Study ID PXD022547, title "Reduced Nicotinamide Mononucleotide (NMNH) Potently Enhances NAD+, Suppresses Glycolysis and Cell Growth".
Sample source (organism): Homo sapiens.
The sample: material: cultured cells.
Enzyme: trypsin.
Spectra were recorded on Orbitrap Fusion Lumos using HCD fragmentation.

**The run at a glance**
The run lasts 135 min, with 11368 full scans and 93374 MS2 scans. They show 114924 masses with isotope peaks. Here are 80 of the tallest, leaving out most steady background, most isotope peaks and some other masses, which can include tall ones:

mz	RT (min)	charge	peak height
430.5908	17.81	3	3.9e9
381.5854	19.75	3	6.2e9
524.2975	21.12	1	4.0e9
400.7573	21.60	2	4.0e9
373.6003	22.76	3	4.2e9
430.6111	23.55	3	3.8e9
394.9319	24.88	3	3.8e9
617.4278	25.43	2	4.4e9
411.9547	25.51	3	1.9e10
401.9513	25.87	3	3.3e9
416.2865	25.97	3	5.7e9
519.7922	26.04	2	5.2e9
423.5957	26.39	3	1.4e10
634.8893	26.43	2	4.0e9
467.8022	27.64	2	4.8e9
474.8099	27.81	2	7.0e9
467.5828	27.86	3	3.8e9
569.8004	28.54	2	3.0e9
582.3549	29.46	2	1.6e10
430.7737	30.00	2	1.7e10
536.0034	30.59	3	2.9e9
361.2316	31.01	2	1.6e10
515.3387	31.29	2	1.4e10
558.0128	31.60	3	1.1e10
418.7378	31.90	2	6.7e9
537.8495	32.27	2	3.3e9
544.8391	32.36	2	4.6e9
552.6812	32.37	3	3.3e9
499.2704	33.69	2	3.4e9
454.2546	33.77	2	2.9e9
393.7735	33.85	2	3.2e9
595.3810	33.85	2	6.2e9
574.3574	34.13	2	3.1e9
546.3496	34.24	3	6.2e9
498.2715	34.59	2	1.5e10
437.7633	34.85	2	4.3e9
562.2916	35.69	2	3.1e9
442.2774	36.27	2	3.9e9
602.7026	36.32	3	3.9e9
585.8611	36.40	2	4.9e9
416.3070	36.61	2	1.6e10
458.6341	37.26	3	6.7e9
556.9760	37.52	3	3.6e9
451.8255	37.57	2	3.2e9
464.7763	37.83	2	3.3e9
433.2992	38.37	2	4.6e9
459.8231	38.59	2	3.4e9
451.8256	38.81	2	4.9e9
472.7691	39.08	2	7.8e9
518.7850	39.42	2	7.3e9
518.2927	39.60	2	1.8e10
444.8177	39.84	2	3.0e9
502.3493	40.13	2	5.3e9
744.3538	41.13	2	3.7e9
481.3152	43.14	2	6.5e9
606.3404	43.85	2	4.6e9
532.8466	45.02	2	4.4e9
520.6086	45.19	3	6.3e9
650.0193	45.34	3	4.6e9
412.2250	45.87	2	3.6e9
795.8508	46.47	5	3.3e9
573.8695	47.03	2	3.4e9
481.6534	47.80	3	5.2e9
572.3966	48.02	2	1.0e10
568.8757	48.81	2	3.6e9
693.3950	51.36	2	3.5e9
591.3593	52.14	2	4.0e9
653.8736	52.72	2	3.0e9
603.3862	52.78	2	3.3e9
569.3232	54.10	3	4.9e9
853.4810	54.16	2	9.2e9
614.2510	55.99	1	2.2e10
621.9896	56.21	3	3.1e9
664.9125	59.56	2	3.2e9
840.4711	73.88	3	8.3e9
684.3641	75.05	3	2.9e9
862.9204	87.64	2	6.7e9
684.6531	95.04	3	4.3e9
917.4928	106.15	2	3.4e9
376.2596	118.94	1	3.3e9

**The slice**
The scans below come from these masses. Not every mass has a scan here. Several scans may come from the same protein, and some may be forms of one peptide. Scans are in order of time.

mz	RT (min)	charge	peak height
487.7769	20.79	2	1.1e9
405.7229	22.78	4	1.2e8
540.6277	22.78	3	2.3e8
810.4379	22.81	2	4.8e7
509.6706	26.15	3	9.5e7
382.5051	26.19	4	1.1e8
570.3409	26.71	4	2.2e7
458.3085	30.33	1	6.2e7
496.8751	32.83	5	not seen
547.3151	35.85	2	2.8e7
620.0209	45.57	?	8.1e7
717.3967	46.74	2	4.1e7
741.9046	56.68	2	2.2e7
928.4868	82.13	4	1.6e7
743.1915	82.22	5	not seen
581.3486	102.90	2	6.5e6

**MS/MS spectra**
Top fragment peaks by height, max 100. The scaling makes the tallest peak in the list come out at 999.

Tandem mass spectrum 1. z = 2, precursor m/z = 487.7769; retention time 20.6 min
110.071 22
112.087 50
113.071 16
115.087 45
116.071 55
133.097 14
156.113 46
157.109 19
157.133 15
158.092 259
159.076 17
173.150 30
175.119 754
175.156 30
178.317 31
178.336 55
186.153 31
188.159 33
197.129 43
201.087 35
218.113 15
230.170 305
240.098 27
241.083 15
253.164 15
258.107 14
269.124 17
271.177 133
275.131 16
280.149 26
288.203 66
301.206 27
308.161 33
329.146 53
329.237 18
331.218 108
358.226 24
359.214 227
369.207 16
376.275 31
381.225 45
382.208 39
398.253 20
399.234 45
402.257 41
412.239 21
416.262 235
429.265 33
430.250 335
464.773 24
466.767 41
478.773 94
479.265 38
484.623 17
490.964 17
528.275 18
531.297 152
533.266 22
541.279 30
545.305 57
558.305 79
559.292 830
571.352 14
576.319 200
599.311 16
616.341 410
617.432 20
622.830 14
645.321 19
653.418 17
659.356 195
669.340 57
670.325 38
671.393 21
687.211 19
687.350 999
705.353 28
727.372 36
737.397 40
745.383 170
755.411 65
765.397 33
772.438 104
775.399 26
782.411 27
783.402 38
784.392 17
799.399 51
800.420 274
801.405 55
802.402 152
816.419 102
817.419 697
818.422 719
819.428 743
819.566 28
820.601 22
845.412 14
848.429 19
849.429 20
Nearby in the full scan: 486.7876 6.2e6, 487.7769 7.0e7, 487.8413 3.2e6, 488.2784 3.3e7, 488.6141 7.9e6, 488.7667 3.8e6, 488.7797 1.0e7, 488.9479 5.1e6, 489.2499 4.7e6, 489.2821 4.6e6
Identified fragments: 175.119 = y1 +R, 288.203 = y2 +L, 416.262 = y4 +GA, 545.305 = y5 +E, 616.341 = y6 +A, 359.214 = b1 +(+229.16)-E, 430.250 = b2 +A, 559.292 = b3 +E, 687.350 = b5 +GA, 157.109 = y1-H2O, 158.092 = y1-NH3, 271.177 = y2-NH3, 398.253 = y4-H2O, 399.234 = y4-NH3, 528.275 = y5-NH3, 599.311 = y6-NH3, 412.239 = b2-H2O, 541.279 = b3-H2O, 669.340 = b5-H2O, 331.218 = a1, 402.257 = a2, 531.297 = a3, 659.356 = a5, 478.773 = p-H2O++, 479.265 = p-NH3++, 201.087 = internal-AE, 240.098 = internal-AEG-H2O, 258.107 = internal-AEG, 329.146 = internal-AEGA, 112.087 = imm. R-NH3, 230.170 = intact tag
First choice: (+229.16)-EAEGALR
Assignment confidence: 60%
Runners-up: none of these - 40%

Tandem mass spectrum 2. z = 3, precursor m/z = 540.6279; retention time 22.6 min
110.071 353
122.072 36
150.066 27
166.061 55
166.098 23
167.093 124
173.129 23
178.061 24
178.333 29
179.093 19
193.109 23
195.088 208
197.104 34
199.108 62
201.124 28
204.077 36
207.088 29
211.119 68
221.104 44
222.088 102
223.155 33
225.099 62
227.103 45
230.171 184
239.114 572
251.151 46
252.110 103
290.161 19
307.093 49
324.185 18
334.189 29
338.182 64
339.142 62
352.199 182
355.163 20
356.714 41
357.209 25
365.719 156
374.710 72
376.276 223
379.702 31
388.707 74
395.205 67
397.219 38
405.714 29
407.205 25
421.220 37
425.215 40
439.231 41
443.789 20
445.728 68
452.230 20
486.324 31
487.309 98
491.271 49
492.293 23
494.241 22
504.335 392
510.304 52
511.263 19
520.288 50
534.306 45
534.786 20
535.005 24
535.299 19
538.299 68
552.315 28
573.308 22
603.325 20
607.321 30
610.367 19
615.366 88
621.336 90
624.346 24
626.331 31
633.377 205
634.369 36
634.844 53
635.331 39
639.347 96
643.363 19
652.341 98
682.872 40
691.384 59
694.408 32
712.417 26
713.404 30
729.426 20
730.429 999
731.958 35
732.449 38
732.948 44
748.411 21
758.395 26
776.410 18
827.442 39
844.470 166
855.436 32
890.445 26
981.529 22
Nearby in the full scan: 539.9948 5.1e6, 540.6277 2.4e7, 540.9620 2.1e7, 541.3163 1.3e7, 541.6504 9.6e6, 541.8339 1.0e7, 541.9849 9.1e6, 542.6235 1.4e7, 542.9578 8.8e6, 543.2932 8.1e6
Identified fragments: 376.276 = y1 +K(+229.16), 504.335 = y2 +Q, 633.377 = y3 +E, 730.429 = y4 +P, 365.719 = y4++, 844.470 = y5 +N, 981.529 = y6 +H, 491.271 = y6++, 534.786 = y7++ +S, 634.844 = y9++ +SL, 691.384 = y10++ +L, 239.114 = b2 +TH, 352.199 = b3 +L, 439.231 = b4 +S, 552.315 = b5 +L, 639.347 = b6 +S, 776.410 = b7 +H, 388.707 = b7++, 890.445 = b8 +N, 445.728 = b8++, 486.324 = y2-H2O, 487.309 = y2-NH3, 615.366 = y3-H2O, 712.417 = y4-H2O, 713.404 = y4-NH3, 356.714 = y4-H2O++, 357.209 = y4-NH3++, 827.442 = y5-NH3, 626.331 = y9-NH3++, 682.872 = y10-NH3++, 221.104 = b2-H2O, 334.189 = b3-H2O, 421.220 = b4-H2O, 534.306 = b5-H2O, 621.336 = b6-H2O, 758.395 = b7-H2O, 379.702 = b7-H2O++, 211.119 = a2, 748.411 = a7, 173.129 = internal-LS-CO, 197.104 = internal-SH-CO, 199.108 = internal-PE-CO, 201.124 = internal-LS, 207.088 = internal-SH-H2O, 223.155 = internal-HL-CO, 225.099 = internal-SH, 227.103 = internal-PE, 251.151 = internal-HL, 252.110 = internal-HN, 338.182 = internal-HLS, 339.142 = internal-SHN, 355.163 = internal-PEQ, 425.215 = internal-SLSH, 110.071 = imm. H, 230.171 = intact tag
First choice: THLSLSHNPEQK(+229.16)
Assignment confidence: 99%

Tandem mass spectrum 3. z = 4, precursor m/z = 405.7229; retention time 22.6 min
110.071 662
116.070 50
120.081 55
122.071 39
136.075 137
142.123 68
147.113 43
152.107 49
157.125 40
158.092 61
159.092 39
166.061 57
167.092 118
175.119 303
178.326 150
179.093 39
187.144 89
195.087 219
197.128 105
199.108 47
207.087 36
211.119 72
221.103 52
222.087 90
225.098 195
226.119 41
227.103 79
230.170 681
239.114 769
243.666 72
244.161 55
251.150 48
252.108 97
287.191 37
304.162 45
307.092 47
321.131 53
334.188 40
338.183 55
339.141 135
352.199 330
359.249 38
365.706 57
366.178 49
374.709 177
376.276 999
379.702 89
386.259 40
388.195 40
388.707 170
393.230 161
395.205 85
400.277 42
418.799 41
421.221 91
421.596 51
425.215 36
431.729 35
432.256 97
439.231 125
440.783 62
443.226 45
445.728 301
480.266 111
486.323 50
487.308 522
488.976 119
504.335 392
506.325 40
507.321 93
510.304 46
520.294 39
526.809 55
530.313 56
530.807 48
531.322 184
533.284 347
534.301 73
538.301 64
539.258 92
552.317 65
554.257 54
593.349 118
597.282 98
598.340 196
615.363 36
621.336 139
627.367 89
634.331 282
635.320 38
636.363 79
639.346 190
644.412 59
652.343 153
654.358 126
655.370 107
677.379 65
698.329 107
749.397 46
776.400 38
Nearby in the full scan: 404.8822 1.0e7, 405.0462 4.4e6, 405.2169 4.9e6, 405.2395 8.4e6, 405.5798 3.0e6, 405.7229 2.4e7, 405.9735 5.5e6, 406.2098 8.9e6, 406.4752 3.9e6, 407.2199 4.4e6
The same neutral mass as scan 2, at another charge and at about the same time. The peaks in common include that scan's b4, b5, b6, b7, b7++, b8++, y1 and y2.
Identified fragments: 376.276 = y1 +K(+229.16), 504.335 = y2 +Q, 239.114 = b2 +TH, 352.199 = b3 +L, 439.231 = b4 +S, 552.317 = b5 +L, 639.346 = b6 +S, 776.400 = b7 +H, 388.707 = b7++, 445.728 = b8++ +N, 359.249 = y1-NH3, 486.323 = y2-H2O, 487.308 = y2-NH3, 244.161 = y2-NH3++, 615.363 = y3-H2O, 221.103 = b2-H2O, 334.188 = b3-H2O, 421.221 = b4-H2O, 534.301 = b5-H2O, 621.336 = b6-H2O, 379.702 = b7-H2O++, 211.119 = a2, 199.108 = internal-PE-CO, 207.087 = internal-SH-H2O, 225.098 = internal-SH, 227.103 = internal-PE, 251.150 = internal-HL, 252.108 = internal-HN, 321.131 = internal-SHN-H2O, 338.183 = internal-HLS, 339.141 = internal-SHN, 425.215 = internal-SLSH, 110.071 = imm. H, 230.170 = intact tag
First choice: THLSLSHNPEQK(+229.16)
Assignment confidence: 99%

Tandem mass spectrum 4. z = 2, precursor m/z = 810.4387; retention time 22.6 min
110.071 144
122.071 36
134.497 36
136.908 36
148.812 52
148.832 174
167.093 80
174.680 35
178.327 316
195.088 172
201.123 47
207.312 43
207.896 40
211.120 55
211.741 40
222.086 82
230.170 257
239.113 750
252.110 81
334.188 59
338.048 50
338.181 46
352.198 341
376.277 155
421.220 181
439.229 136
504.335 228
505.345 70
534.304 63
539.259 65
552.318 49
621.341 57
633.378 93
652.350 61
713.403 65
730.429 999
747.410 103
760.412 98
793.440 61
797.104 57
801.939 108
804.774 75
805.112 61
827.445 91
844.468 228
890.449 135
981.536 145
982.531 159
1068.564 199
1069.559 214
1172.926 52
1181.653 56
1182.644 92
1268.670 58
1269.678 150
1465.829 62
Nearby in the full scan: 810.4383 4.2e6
The same neutral mass as scan 3, at another charge and at about the same time. Shared peaks include that scan's b2, b3, b4, b5, y1 and y2.
Identified fragments: 376.277 = y1 +K(+229.16), 504.335 = y2 +Q, 633.378 = y3 +E, 730.429 = y4 +P, 844.468 = y5 +N, 981.536 = y6 +H, 1068.564 = y7 +S, 1181.653 = y8 +L, 1268.670 = y9 +S, 239.113 = b2 +TH, 352.198 = b3 +L, 439.229 = b4 +S, 552.318 = b5 +L, 890.449 = b8 +SHN, 713.403 = y4-NH3, 827.445 = y5-NH3, 334.188 = b3-H2O, 421.220 = b4-H2O, 534.304 = b5-H2O, 621.341 = b6-H2O, 211.120 = a2, 201.123 = internal-LS, 252.110 = internal-HN, 338.181 = internal-HLS, 110.071 = imm. H, 230.170 = intact tag, 982.531 = y6 iso1, 1069.559 = y7 iso1
First choice: THLSLSHNPEQK(+229.16)
Assignment confidence: 99%

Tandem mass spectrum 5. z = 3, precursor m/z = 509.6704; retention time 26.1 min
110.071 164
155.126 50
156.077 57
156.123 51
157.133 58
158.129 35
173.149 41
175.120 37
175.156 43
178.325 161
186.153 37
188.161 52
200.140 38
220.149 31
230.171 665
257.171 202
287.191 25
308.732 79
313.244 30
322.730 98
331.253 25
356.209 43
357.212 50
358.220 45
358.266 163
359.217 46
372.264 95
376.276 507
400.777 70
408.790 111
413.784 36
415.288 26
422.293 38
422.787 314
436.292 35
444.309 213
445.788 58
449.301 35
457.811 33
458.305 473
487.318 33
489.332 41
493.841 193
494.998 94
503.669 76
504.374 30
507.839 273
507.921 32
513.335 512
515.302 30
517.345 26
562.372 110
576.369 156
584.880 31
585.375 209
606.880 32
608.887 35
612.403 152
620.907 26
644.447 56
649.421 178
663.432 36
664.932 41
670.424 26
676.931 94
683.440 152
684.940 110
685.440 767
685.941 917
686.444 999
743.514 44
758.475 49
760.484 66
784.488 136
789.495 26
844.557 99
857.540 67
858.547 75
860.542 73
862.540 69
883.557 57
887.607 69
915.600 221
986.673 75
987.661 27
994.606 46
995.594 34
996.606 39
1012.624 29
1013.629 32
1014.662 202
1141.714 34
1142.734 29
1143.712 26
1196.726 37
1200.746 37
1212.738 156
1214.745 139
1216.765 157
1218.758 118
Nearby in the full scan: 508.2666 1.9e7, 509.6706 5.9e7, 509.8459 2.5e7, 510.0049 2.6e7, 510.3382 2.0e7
Identified fragments: 376.276 = y1 +K(+229.16), 513.335 = y2 +H, 257.171 = y2++, 612.403 = y3 +V, 683.440 = y4 +A, 784.488 = y5 +T, 883.557 = y6 +V, 620.907 = y7++ +K(+229.16), 287.191 = b1 +(+229.16)-G, 644.447 = b2 +K(+229.16), 322.730 = b2++, 743.514 = b3 +V, 372.264 = b3++, 844.557 = b4 +T, 422.787 = b4++, 915.600 = b5 +A, 458.305 = b5++, 1014.662 = b6 +V, 507.839 = b6++, 576.369 = b7++ +H, 358.266 = y1-H2O, 413.784 = b4-H2O++, 449.301 = b5-H2O++, 887.607 = a5, 986.673 = a6, 503.669 = p-H2O+++, 110.071 = imm. H, 230.171 = intact tag
First choice: (+229.16)-GK(+229.16)VTAVHK(+229.16)
Assignment confidence: 99%

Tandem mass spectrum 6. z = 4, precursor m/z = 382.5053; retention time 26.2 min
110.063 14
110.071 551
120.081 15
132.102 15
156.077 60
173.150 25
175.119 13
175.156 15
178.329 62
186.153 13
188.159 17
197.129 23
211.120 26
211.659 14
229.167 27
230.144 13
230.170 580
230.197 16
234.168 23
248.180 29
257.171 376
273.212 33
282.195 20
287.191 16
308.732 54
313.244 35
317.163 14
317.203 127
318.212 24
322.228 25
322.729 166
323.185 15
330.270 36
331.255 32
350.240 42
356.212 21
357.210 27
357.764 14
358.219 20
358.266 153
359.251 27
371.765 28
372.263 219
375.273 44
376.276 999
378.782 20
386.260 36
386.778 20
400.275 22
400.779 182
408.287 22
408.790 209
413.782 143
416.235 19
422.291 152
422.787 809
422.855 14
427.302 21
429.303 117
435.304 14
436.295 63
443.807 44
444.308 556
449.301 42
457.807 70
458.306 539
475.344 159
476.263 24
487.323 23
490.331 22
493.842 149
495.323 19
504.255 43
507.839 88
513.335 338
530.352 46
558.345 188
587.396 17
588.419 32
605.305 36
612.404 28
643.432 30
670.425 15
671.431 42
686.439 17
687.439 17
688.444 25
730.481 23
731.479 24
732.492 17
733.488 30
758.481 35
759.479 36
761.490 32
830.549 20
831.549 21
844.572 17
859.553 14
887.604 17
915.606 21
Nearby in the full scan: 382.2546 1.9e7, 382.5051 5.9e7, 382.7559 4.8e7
Same neutral mass as scan 5, in a different charge state and at about the same time. Shared peaks include that scan's b4++, b5, b5++, b6++, y1, y2, y2++ and y3.
Identified fragments: 376.276 = y1 +K(+229.16), 513.335 = y2 +H, 257.171 = y2++, 612.404 = y3 +V, 287.191 = b1 +(+229.16)-G, 322.729 = b2++ +K(+229.16), 372.263 = b3++ +V, 844.572 = b4 +T, 422.787 = b4++, 915.606 = b5 +A, 458.306 = b5++, 507.839 = b6++ +V, 358.266 = y1-H2O, 359.251 = y1-NH3, 495.323 = y2-H2O, 413.782 = b4-H2O++, 449.301 = b5-H2O++, 887.604 = a5, 110.071 = imm. H, 230.170 = intact tag
First choice: (+229.16)-GK(+229.16)VTAVHK(+229.16)
Assignment confidence: 99%

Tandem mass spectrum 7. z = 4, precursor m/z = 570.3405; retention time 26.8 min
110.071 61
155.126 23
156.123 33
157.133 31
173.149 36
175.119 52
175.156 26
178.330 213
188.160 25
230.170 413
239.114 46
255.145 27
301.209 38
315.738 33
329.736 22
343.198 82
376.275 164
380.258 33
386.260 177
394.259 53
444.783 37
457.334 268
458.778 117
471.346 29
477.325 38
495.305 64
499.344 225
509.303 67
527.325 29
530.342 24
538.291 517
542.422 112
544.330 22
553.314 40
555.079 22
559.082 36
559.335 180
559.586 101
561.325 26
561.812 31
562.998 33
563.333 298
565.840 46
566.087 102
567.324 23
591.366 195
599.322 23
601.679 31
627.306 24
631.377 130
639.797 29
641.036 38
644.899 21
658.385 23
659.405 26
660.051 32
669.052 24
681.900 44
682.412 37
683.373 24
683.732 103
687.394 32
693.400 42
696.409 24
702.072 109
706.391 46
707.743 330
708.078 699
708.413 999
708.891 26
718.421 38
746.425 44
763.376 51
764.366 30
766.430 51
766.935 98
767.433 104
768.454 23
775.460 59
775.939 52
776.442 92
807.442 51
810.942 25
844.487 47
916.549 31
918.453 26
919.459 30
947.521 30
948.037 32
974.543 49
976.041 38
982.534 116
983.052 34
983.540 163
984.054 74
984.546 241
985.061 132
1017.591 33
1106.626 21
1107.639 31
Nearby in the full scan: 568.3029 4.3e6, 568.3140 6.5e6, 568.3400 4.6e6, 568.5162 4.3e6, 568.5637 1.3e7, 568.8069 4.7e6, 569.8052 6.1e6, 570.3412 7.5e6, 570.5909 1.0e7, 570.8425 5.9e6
Identified fragments: 376.275 = y1 +K(+229.16), 477.325 = y2 +T, 591.366 = y3 +N, 706.391 = y4 +D, 807.442 = y5 +T, 631.377 = y7++ +PK(+229.16), 681.900 = y8++ +T, 746.425 = y9++ +E, 810.942 = y10++ +E, 660.051 = y11+++ +K(+229.16), 301.209 = b1 +(+229.16)-A, 329.736 = b2++ +K(+229.16), 394.259 = b3++ +E, 916.549 = b4 +E, 458.778 = b4++, 1017.591 = b5 +T, 509.303 = b5++, 844.487 = b9++, 563.333 = b9+++, 565.840 = p-H2O++++, 566.087 = p-NH3++++, 230.170 = intact tag
First choice: (+229.16)-AK(+229.16)EETPK(+229.16)TDNTK(+229.16)
Assignment confidence: 99%

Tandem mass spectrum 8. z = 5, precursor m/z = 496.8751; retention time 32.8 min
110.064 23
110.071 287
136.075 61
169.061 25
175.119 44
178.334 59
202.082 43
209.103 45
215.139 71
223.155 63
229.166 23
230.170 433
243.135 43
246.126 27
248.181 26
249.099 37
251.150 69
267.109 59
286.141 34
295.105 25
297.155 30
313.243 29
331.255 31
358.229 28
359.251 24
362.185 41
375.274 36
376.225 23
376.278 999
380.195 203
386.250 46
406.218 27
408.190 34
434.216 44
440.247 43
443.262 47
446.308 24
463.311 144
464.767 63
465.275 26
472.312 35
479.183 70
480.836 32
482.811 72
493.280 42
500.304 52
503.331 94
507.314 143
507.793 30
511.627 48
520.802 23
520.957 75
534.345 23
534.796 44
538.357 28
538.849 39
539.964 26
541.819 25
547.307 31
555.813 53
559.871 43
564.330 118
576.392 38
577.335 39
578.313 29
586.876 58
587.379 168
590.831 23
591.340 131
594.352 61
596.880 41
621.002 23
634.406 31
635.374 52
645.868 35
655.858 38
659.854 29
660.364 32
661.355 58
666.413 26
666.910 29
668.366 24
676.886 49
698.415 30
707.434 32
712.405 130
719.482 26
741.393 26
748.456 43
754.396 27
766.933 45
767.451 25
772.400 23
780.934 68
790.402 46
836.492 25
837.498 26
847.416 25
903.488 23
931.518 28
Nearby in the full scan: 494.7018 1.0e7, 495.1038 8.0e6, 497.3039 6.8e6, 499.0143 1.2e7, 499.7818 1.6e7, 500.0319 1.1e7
Identified fragments: 376.278 = y1 +K(+229.16), 507.314 = y2 +M, 243.135 = b2 +IE, 380.195 = b3 +H, 493.280 = b4 +L, 564.330 = b7++ +YK(+229.16)N, 676.886 = b9++ +PQ, 712.405 = b10++ +A, 780.934 = b11++ +H, 520.957 = b11+++, 359.251 = y1-NH3, 661.355 = y4-NH3, 790.402 = y5-NH3, 903.488 = y6-NH3, 362.185 = b3-H2O, 555.813 = b7-NH3++, 668.366 = b9-NH3++, 215.139 = a2, 209.103 = internal-AH, 223.155 = internal-HL-CO, 249.099 = internal-EH-H2O, 251.150 = internal-HL, 267.109 = internal-EH, 297.155 = internal-PQA, 434.216 = internal-PQAH, 472.312 = internal-K(+229.16)N, 635.374 = internal-YK(+229.16)N, 748.456 = internal-LYK(+229.16)N, 110.071 = imm. H, 136.075 = imm. Y, 230.170 = intact tag
First choice: IEHLYK(+229.16)NPQAHIEGNMK(+229.16)
Assignment confidence: 99%

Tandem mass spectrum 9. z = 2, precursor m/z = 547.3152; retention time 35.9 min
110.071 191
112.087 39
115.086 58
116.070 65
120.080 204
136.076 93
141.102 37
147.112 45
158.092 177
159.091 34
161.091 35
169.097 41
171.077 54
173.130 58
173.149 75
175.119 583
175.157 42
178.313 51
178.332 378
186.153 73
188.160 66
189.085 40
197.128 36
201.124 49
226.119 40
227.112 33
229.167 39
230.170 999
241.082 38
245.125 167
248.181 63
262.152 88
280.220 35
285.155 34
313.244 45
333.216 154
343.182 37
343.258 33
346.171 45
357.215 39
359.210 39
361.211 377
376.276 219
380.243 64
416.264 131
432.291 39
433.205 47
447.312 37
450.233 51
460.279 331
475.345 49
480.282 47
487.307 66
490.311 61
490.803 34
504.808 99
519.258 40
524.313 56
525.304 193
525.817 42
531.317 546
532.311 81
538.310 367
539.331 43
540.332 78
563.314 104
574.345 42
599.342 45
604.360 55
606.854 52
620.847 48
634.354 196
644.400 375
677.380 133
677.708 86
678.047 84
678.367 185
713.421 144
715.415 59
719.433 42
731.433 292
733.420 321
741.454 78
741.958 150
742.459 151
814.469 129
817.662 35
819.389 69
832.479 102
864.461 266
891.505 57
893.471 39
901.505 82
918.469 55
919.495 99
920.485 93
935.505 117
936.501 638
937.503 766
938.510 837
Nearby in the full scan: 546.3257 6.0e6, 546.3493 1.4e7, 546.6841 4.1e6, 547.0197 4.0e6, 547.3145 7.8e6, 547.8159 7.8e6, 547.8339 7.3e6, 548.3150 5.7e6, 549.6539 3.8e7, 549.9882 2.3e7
Identified fragments: 175.119 = y1 +R, 262.152 = y2 +S, 450.233 = y4 +ST, 563.314 = y5 +L, 634.354 = y6 +A, 733.420 = y7 +V, 361.211 = b1 +(+229.16)-M, 460.279 = b2 +V, 531.317 = b3 +A, 644.400 = b4 +L, 731.433 = b5 +S, 832.479 = b6 +T, 158.092 = y1-NH3, 245.125 = y2-NH3, 346.171 = y3-NH3, 433.205 = y4-NH3, 715.415 = y7-H2O, 713.421 = b5-H2O, 814.469 = b6-H2O, 901.505 = b7-H2O, 333.216 = a1, 538.310 = p-H2O++, 112.087 = imm. R-NH3, 230.170 = intact tag
First choice: (+229.16)-MVALSTSR
Assignment confidence: 99%

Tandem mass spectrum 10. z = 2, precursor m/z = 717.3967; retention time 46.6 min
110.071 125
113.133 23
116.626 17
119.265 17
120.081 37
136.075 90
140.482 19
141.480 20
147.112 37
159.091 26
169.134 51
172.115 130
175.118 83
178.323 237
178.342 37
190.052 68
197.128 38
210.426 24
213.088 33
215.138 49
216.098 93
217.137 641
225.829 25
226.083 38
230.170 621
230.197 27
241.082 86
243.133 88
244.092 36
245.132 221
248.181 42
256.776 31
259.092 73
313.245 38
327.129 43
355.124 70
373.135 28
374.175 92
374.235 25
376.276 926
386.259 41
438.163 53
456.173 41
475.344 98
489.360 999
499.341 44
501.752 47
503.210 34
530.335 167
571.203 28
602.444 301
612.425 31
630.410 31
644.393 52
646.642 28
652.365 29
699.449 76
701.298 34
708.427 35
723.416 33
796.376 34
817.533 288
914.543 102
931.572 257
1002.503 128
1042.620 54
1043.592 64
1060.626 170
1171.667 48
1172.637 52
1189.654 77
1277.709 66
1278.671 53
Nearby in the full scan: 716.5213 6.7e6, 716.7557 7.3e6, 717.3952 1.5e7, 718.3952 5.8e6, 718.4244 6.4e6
Identified fragments: 376.276 = y1 +K(+229.16), 489.360 = y2 +L, 602.444 = y3 +I, 817.533 = y5 +TN, 931.572 = y6 +N, 1060.626 = y7 +E, 1189.654 = y8 +E, 245.132 = b2 +ML, 374.175 = b3 +E, 503.210 = b4 +E, 914.543 = y6-NH3, 1042.620 = y7-H2O, 1043.592 = y7-NH3, 1171.667 = y8-H2O, 1172.637 = y8-NH3, 217.137 = a2, 215.138 = internal-LE-CO, 216.098 = internal-NT, 226.083 = internal-EN-H2O, 241.082 = internal-EE-H2O, 243.133 = internal-LE, 244.092 = internal-EN, 259.092 = internal-EE, 355.124 = internal-EEN-H2O, 373.135 = internal-EEN, 230.170 = intact tag
First choice: MLEENTNILK(+229.16)
Assignment confidence: 99%

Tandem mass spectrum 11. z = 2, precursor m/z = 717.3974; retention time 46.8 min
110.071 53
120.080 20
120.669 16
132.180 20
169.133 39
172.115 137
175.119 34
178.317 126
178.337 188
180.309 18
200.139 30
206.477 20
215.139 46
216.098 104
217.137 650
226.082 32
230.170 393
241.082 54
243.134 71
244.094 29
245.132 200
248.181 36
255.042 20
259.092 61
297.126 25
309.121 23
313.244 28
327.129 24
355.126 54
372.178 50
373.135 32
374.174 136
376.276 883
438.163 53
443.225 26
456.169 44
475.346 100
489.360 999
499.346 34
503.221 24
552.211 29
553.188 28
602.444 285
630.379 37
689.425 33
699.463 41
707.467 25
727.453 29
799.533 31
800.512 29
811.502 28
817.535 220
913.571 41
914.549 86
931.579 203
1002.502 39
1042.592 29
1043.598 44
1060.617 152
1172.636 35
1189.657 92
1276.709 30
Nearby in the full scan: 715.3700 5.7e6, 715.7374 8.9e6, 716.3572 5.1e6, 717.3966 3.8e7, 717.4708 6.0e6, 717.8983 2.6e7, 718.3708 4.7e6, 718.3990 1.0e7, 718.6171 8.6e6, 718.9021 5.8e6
Same precursor as scan 10 and at about the same time. Recurring here: that scan's b4, y1, y2, y3, y5, y6, y7 and y8.
Identified fragments: 376.276 = y1 +K(+229.16), 489.360 = y2 +L, 602.444 = y3 +I, 817.535 = y5 +TN, 931.579 = y6 +N, 1060.617 = y7 +E, 1189.657 = y8 +E, 245.132 = b2 +ML, 374.174 = b3 +E, 503.221 = b4 +E, 699.463 = y4-NH3, 800.512 = y5-NH3, 913.571 = y6-H2O, 914.549 = y6-NH3, 1043.598 = y7-NH3, 1172.636 = y8-NH3, 217.137 = a2, 215.139 = internal-LE-CO, 216.098 = internal-NT, 226.082 = internal-EN-H2O, 241.082 = internal-EE-H2O, 243.134 = internal-LE, 244.094 = internal-EN, 259.092 = internal-EE, 355.126 = internal-EEN-H2O, 372.178 = internal-LEE, 373.135 = internal-EEN, 443.225 = internal-NTNI, 230.170 = intact tag
First choice: MLEENTNILK(+229.16)
Assignment confidence: 99%

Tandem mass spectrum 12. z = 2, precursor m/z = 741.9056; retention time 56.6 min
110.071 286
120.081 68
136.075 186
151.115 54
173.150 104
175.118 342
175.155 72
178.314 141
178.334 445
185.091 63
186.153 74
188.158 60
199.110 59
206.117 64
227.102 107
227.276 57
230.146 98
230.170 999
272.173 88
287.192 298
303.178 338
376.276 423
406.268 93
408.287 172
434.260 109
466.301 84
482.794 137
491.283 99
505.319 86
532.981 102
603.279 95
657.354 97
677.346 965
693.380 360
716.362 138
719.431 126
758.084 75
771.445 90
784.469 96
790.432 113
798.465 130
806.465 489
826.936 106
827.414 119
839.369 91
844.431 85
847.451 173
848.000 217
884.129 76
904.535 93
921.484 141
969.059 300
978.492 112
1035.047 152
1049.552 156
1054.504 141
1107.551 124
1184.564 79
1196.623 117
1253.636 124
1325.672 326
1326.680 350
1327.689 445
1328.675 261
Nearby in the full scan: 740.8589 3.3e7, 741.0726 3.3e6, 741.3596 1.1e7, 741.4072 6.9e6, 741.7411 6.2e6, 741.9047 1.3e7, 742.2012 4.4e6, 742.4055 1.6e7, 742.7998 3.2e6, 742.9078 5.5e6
Identified fragments: 376.276 = y1 +K(+229.16), 505.319 = y2 +E, 693.380 = y4 +GM, 806.465 = y5 +I, 921.484 = y6 +D, 1049.552 = y8 +GA, 1196.623 = y9 +F, 287.192 = b1 +(+229.16)-G, 434.260 = b2 +F, 491.283 = b3 +G, 677.346 = b5 +AD, 790.432 = b6 +I, 847.451 = b7 +G, 978.492 = b8 +M, 406.268 = a2, 120.081 = imm. F, 230.170 = intact tag
First choice: (+229.16)-GFGADIGMEK(+229.16)
Assignment confidence: 99%

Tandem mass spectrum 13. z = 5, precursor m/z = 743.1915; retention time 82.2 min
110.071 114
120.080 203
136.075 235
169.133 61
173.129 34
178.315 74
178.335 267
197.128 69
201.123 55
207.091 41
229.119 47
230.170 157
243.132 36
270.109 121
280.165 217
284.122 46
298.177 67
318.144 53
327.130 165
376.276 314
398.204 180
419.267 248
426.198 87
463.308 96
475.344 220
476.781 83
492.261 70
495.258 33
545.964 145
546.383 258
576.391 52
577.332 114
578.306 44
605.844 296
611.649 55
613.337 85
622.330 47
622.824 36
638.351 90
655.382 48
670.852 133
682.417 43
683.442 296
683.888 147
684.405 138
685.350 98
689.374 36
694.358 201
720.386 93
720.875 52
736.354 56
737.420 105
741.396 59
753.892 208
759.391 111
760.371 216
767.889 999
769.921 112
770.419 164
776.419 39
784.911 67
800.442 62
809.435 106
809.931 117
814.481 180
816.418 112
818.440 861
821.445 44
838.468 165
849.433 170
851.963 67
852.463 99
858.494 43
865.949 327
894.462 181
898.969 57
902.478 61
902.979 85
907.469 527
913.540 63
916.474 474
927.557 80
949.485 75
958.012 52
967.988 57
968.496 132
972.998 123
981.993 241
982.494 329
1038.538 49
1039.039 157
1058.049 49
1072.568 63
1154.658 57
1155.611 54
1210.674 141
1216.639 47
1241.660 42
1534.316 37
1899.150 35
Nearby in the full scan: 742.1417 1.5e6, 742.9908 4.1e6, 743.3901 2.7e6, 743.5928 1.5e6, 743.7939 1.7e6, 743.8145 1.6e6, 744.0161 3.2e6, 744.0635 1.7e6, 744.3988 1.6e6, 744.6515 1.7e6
Identified fragments: 376.276 = y1 +K(+229.16), 475.344 = y2 +V, 546.383 = y3 +A, 683.442 = y4 +H, 814.481 = y5 +M, 927.557 = y6 +L, 577.332 = y8++ +PE, 1210.674 = y9 +G, 605.844 = y9++, 655.382 = y10++ +V, 683.888 = y11++ +G, 741.396 = y12++ +D, 769.921 = y13++ +G, 818.440 = y14++ +P, 545.964 = y14+++, 760.371 = b5, 622.330 = b9++, 694.358 = b11++ +GS, 767.889 = b12++ +F, 816.418 = b13++ +P, 865.949 = b14++ +V, 916.474 = b15++ +T, 981.993 = b16++ +M, 1038.538 = b17++ +L, 809.435 = y14-H2O++, 809.931 = y14-NH3++, 685.350 = b11-H2O++, 907.469 = b15-H2O++, 972.998 = b16-H2O++, 169.133 = internal-PV-CO, 173.129 = internal-VT-CO, 197.128 = internal-PV, 201.123 = internal-VT, 229.119 = internal-VE, 243.132 = internal-EL, 270.109 = internal-PGD, 280.165 = internal-PVT-H2O, 284.122 = internal-GPE, 298.177 = internal-PVT, 327.130 = internal-PGDG, 426.198 = internal-PGDGV, 110.071 = imm. H, 120.080 = imm. F, 230.170 = intact tag, 770.419 = y13++ iso1, 982.494 = b16++ iso1, 1039.039 = b17++ iso1
First choice: (+229.16)-SQAEDVRVEGSFPVTMLPGDGVGPELMHAVK(+229.16) isolated at M+1
Assignment confidence: 99%

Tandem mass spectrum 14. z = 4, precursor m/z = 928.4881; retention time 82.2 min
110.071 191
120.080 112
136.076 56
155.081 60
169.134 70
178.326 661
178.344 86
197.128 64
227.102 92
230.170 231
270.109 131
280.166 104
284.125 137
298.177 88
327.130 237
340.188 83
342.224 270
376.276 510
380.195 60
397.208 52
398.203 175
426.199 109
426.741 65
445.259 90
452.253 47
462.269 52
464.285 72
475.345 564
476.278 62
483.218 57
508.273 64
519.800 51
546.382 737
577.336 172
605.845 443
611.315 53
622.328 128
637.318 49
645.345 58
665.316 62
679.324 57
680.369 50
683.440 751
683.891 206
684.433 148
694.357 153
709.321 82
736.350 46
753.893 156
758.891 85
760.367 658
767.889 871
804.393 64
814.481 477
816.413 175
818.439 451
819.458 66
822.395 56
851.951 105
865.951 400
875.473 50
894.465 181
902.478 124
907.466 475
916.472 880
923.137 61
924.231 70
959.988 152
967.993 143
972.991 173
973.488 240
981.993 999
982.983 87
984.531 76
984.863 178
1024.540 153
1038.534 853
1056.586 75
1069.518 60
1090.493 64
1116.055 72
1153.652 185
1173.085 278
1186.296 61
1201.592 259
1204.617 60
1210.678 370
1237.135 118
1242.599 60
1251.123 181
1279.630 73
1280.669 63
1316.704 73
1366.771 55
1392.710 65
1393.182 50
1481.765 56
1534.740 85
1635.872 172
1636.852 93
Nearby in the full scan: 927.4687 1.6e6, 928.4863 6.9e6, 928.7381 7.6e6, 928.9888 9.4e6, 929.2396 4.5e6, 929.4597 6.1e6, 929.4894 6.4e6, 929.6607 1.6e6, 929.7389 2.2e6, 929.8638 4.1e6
Identified fragments: 376.276 = y1 +K(+229.16), 475.345 = y2 +V, 546.382 = y3 +A, 683.440 = y4 +H, 342.224 = y4++, 814.481 = y5 +M, 464.285 = y6++ +L, 1153.652 = y8 +PE, 577.336 = y8++, 1210.678 = y9 +G, 605.845 = y9++, 1366.771 = y11 +GV, 683.891 = y11++, 1635.872 = y14 +PGD, 818.439 = y14++, 984.531 = y26+++, 445.259 = b2 +(+229.16)-SQ, 645.345 = b4 +AE, 760.367 = b5 +D, 508.273 = b7++ +VR, 622.328 = b9++ +VE, 694.357 = b11++ +GS, 767.889 = b12++ +F, 816.413 = b13++ +P, 865.951 = b14++ +V, 916.472 = b15++ +T, 981.993 = b16++ +M, 1038.534 = b17++ +L, 1173.085 = b20++ +PGD, 1201.592 = b21++ +G, 1251.123 = b22++ +V, 1279.630 = b23++ +G, 519.800 = y7-H2O++, 758.891 = b12-H2O++, 907.466 = b15-H2O++, 972.991 = b16-H2O++, 973.488 = b16-NH3++, 924.231 = p-NH3++++, 155.081 = internal-PG, 169.134 = internal-PV-CO, 197.128 = internal-PV, 227.102 = internal-PE, 270.109 = internal-PGD, 280.166 = internal-PVT-H2O, 284.125 = internal-GPE, 298.177 = internal-PVT, 327.130 = internal-PGDG, 340.188 = internal-PEL, 397.208 = internal-GPEL, 426.199 = internal-PGDGV, 483.218 = internal-PGDGVG, 679.324 = internal-PELMHA, 110.071 = imm. H, 120.080 = imm. F, 230.170 = intact tag, 984.863 = y26+++ iso1
First choice: (+229.16)-SQAEDVRVEGSFPVTMLPGDGVGPELMHAVK(+229.16)
Assignment confidence: 99%

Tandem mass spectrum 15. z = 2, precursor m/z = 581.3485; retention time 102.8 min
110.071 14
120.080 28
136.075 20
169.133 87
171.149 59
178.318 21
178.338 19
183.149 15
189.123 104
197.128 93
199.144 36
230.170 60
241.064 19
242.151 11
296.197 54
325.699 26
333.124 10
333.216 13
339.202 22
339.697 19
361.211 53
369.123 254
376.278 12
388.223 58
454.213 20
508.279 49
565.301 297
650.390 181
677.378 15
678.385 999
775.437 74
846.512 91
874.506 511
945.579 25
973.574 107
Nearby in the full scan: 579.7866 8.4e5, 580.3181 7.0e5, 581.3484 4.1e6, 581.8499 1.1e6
Identified fragments: 189.123 = y2 +VA, 361.211 = b1 +(+229.16)-M, 508.279 = b2 +F, 565.301 = b3 +G, 678.385 = b4 +I, 775.437 = b5 +P, 874.506 = b6 +V, 973.574 = b7 +V, 333.216 = a1, 650.390 = a4, 846.512 = a6, 945.579 = a7, 169.133 = internal-PV-CO, 171.149 = internal-VV-CO, 197.128 = internal-PV, 199.144 = internal-VV, 296.197 = internal-PVV, 120.080 = imm. F, 230.170 = intact tag
First choice: (+229.16)-MFGIPVVVA
Assignment confidence: 99%

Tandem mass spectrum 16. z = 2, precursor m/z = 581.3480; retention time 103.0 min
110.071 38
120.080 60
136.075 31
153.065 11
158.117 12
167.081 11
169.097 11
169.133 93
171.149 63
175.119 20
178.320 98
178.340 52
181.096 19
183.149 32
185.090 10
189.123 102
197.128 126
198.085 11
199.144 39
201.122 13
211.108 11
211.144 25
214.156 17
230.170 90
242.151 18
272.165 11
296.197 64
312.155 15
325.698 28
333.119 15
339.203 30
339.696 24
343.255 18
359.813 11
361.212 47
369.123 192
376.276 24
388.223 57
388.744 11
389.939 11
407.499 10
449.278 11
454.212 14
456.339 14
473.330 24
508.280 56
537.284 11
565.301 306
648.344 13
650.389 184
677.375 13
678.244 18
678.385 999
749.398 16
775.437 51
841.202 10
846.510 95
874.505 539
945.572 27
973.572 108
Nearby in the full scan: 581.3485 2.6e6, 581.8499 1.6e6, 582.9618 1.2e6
Same precursor as scan 15 and at about the same time. Recurring here: scan 15's b1, b2, b3, b4, b5, b6, b7 and y2.
Identified fragments: 189.123 = y2 +VA, 361.212 = b1 +(+229.16)-M, 508.280 = b2 +F, 565.301 = b3 +G, 678.385 = b4 +I, 775.437 = b5 +P, 874.505 = b6 +V, 973.572 = b7 +V, 650.389 = a4, 846.510 = a6, 169.133 = internal-PV-CO, 171.149 = internal-VV-CO, 183.149 = internal-IP-CO, 197.128 = internal-PV, 199.144 = internal-VV, 211.144 = internal-IP, 296.197 = internal-PVV, 120.080 = imm. F, 230.170 = intact tag
First choice: (+229.16)-MFGIPVVVA
Assignment confidence: 99%

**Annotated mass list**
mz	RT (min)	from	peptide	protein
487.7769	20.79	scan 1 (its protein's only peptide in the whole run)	(+229.16)-EAEGALR (uncertain)	PLEKHD1, if the peptide is right (rests on one peptide)
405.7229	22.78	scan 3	THLSLSHNPEQK(+229.16)	MTHFD1
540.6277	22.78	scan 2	THLSLSHNPEQK(+229.16)	MTHFD1
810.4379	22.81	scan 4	THLSLSHNPEQK(+229.16)	MTHFD1
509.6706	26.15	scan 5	(+229.16)-GK(+229.16)VTAVHK(+229.16)	IDH3B
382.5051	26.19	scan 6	(+229.16)-GK(+229.16)VTAVHK(+229.16)	IDH3B
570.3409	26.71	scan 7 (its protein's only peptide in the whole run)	(+229.16)-AK(+229.16)EETPK(+229.16)TDNTK(+229.16)	RBBP6 (rests on one peptide)
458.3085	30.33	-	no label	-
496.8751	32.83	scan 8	IEHLYK(+229.16)NPQAHIEGNMK(+229.16)	GMDS
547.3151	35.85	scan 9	(+229.16)-MVALSTSR	QTRT1
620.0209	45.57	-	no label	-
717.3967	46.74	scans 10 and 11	MLEENTNILK(+229.16)	TMOD3
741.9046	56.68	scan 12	(+229.16)-GFGADIGMEK(+229.16)	MTHFD1 (or a close relative)
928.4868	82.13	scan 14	(+229.16)-SQAEDVRVEGSFPVTMLPGDGVGPELMHAVK(+229.16)	IDH3B
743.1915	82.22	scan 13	(+229.16)-SQAEDVRVEGSFPVTMLPGDGVGPELMHAVK(+229.16) isolated at M+1	IDH3B
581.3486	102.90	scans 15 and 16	(+229.16)-MFGIPVVVA	MTHFD1

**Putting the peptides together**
- Scans 2, 3, 4, 12, 15 and 16: 3 peptides of C-1-tetrahydrofolate synthase, cytoplasmic (MTHFD1, P11586). These scans cover residues 670-679, 747-755 and 867-878 of its 935 residues. 1 of the peptides could also come from a close relative.
- Scans 5, 6, 13 and 14: 2 peptides of Isocitrate dehydrogenase [NAD] subunit beta, mitochondrial (IDH3B, O43837). These scans cover residues 38-68 and 211-218 of its 385 residues.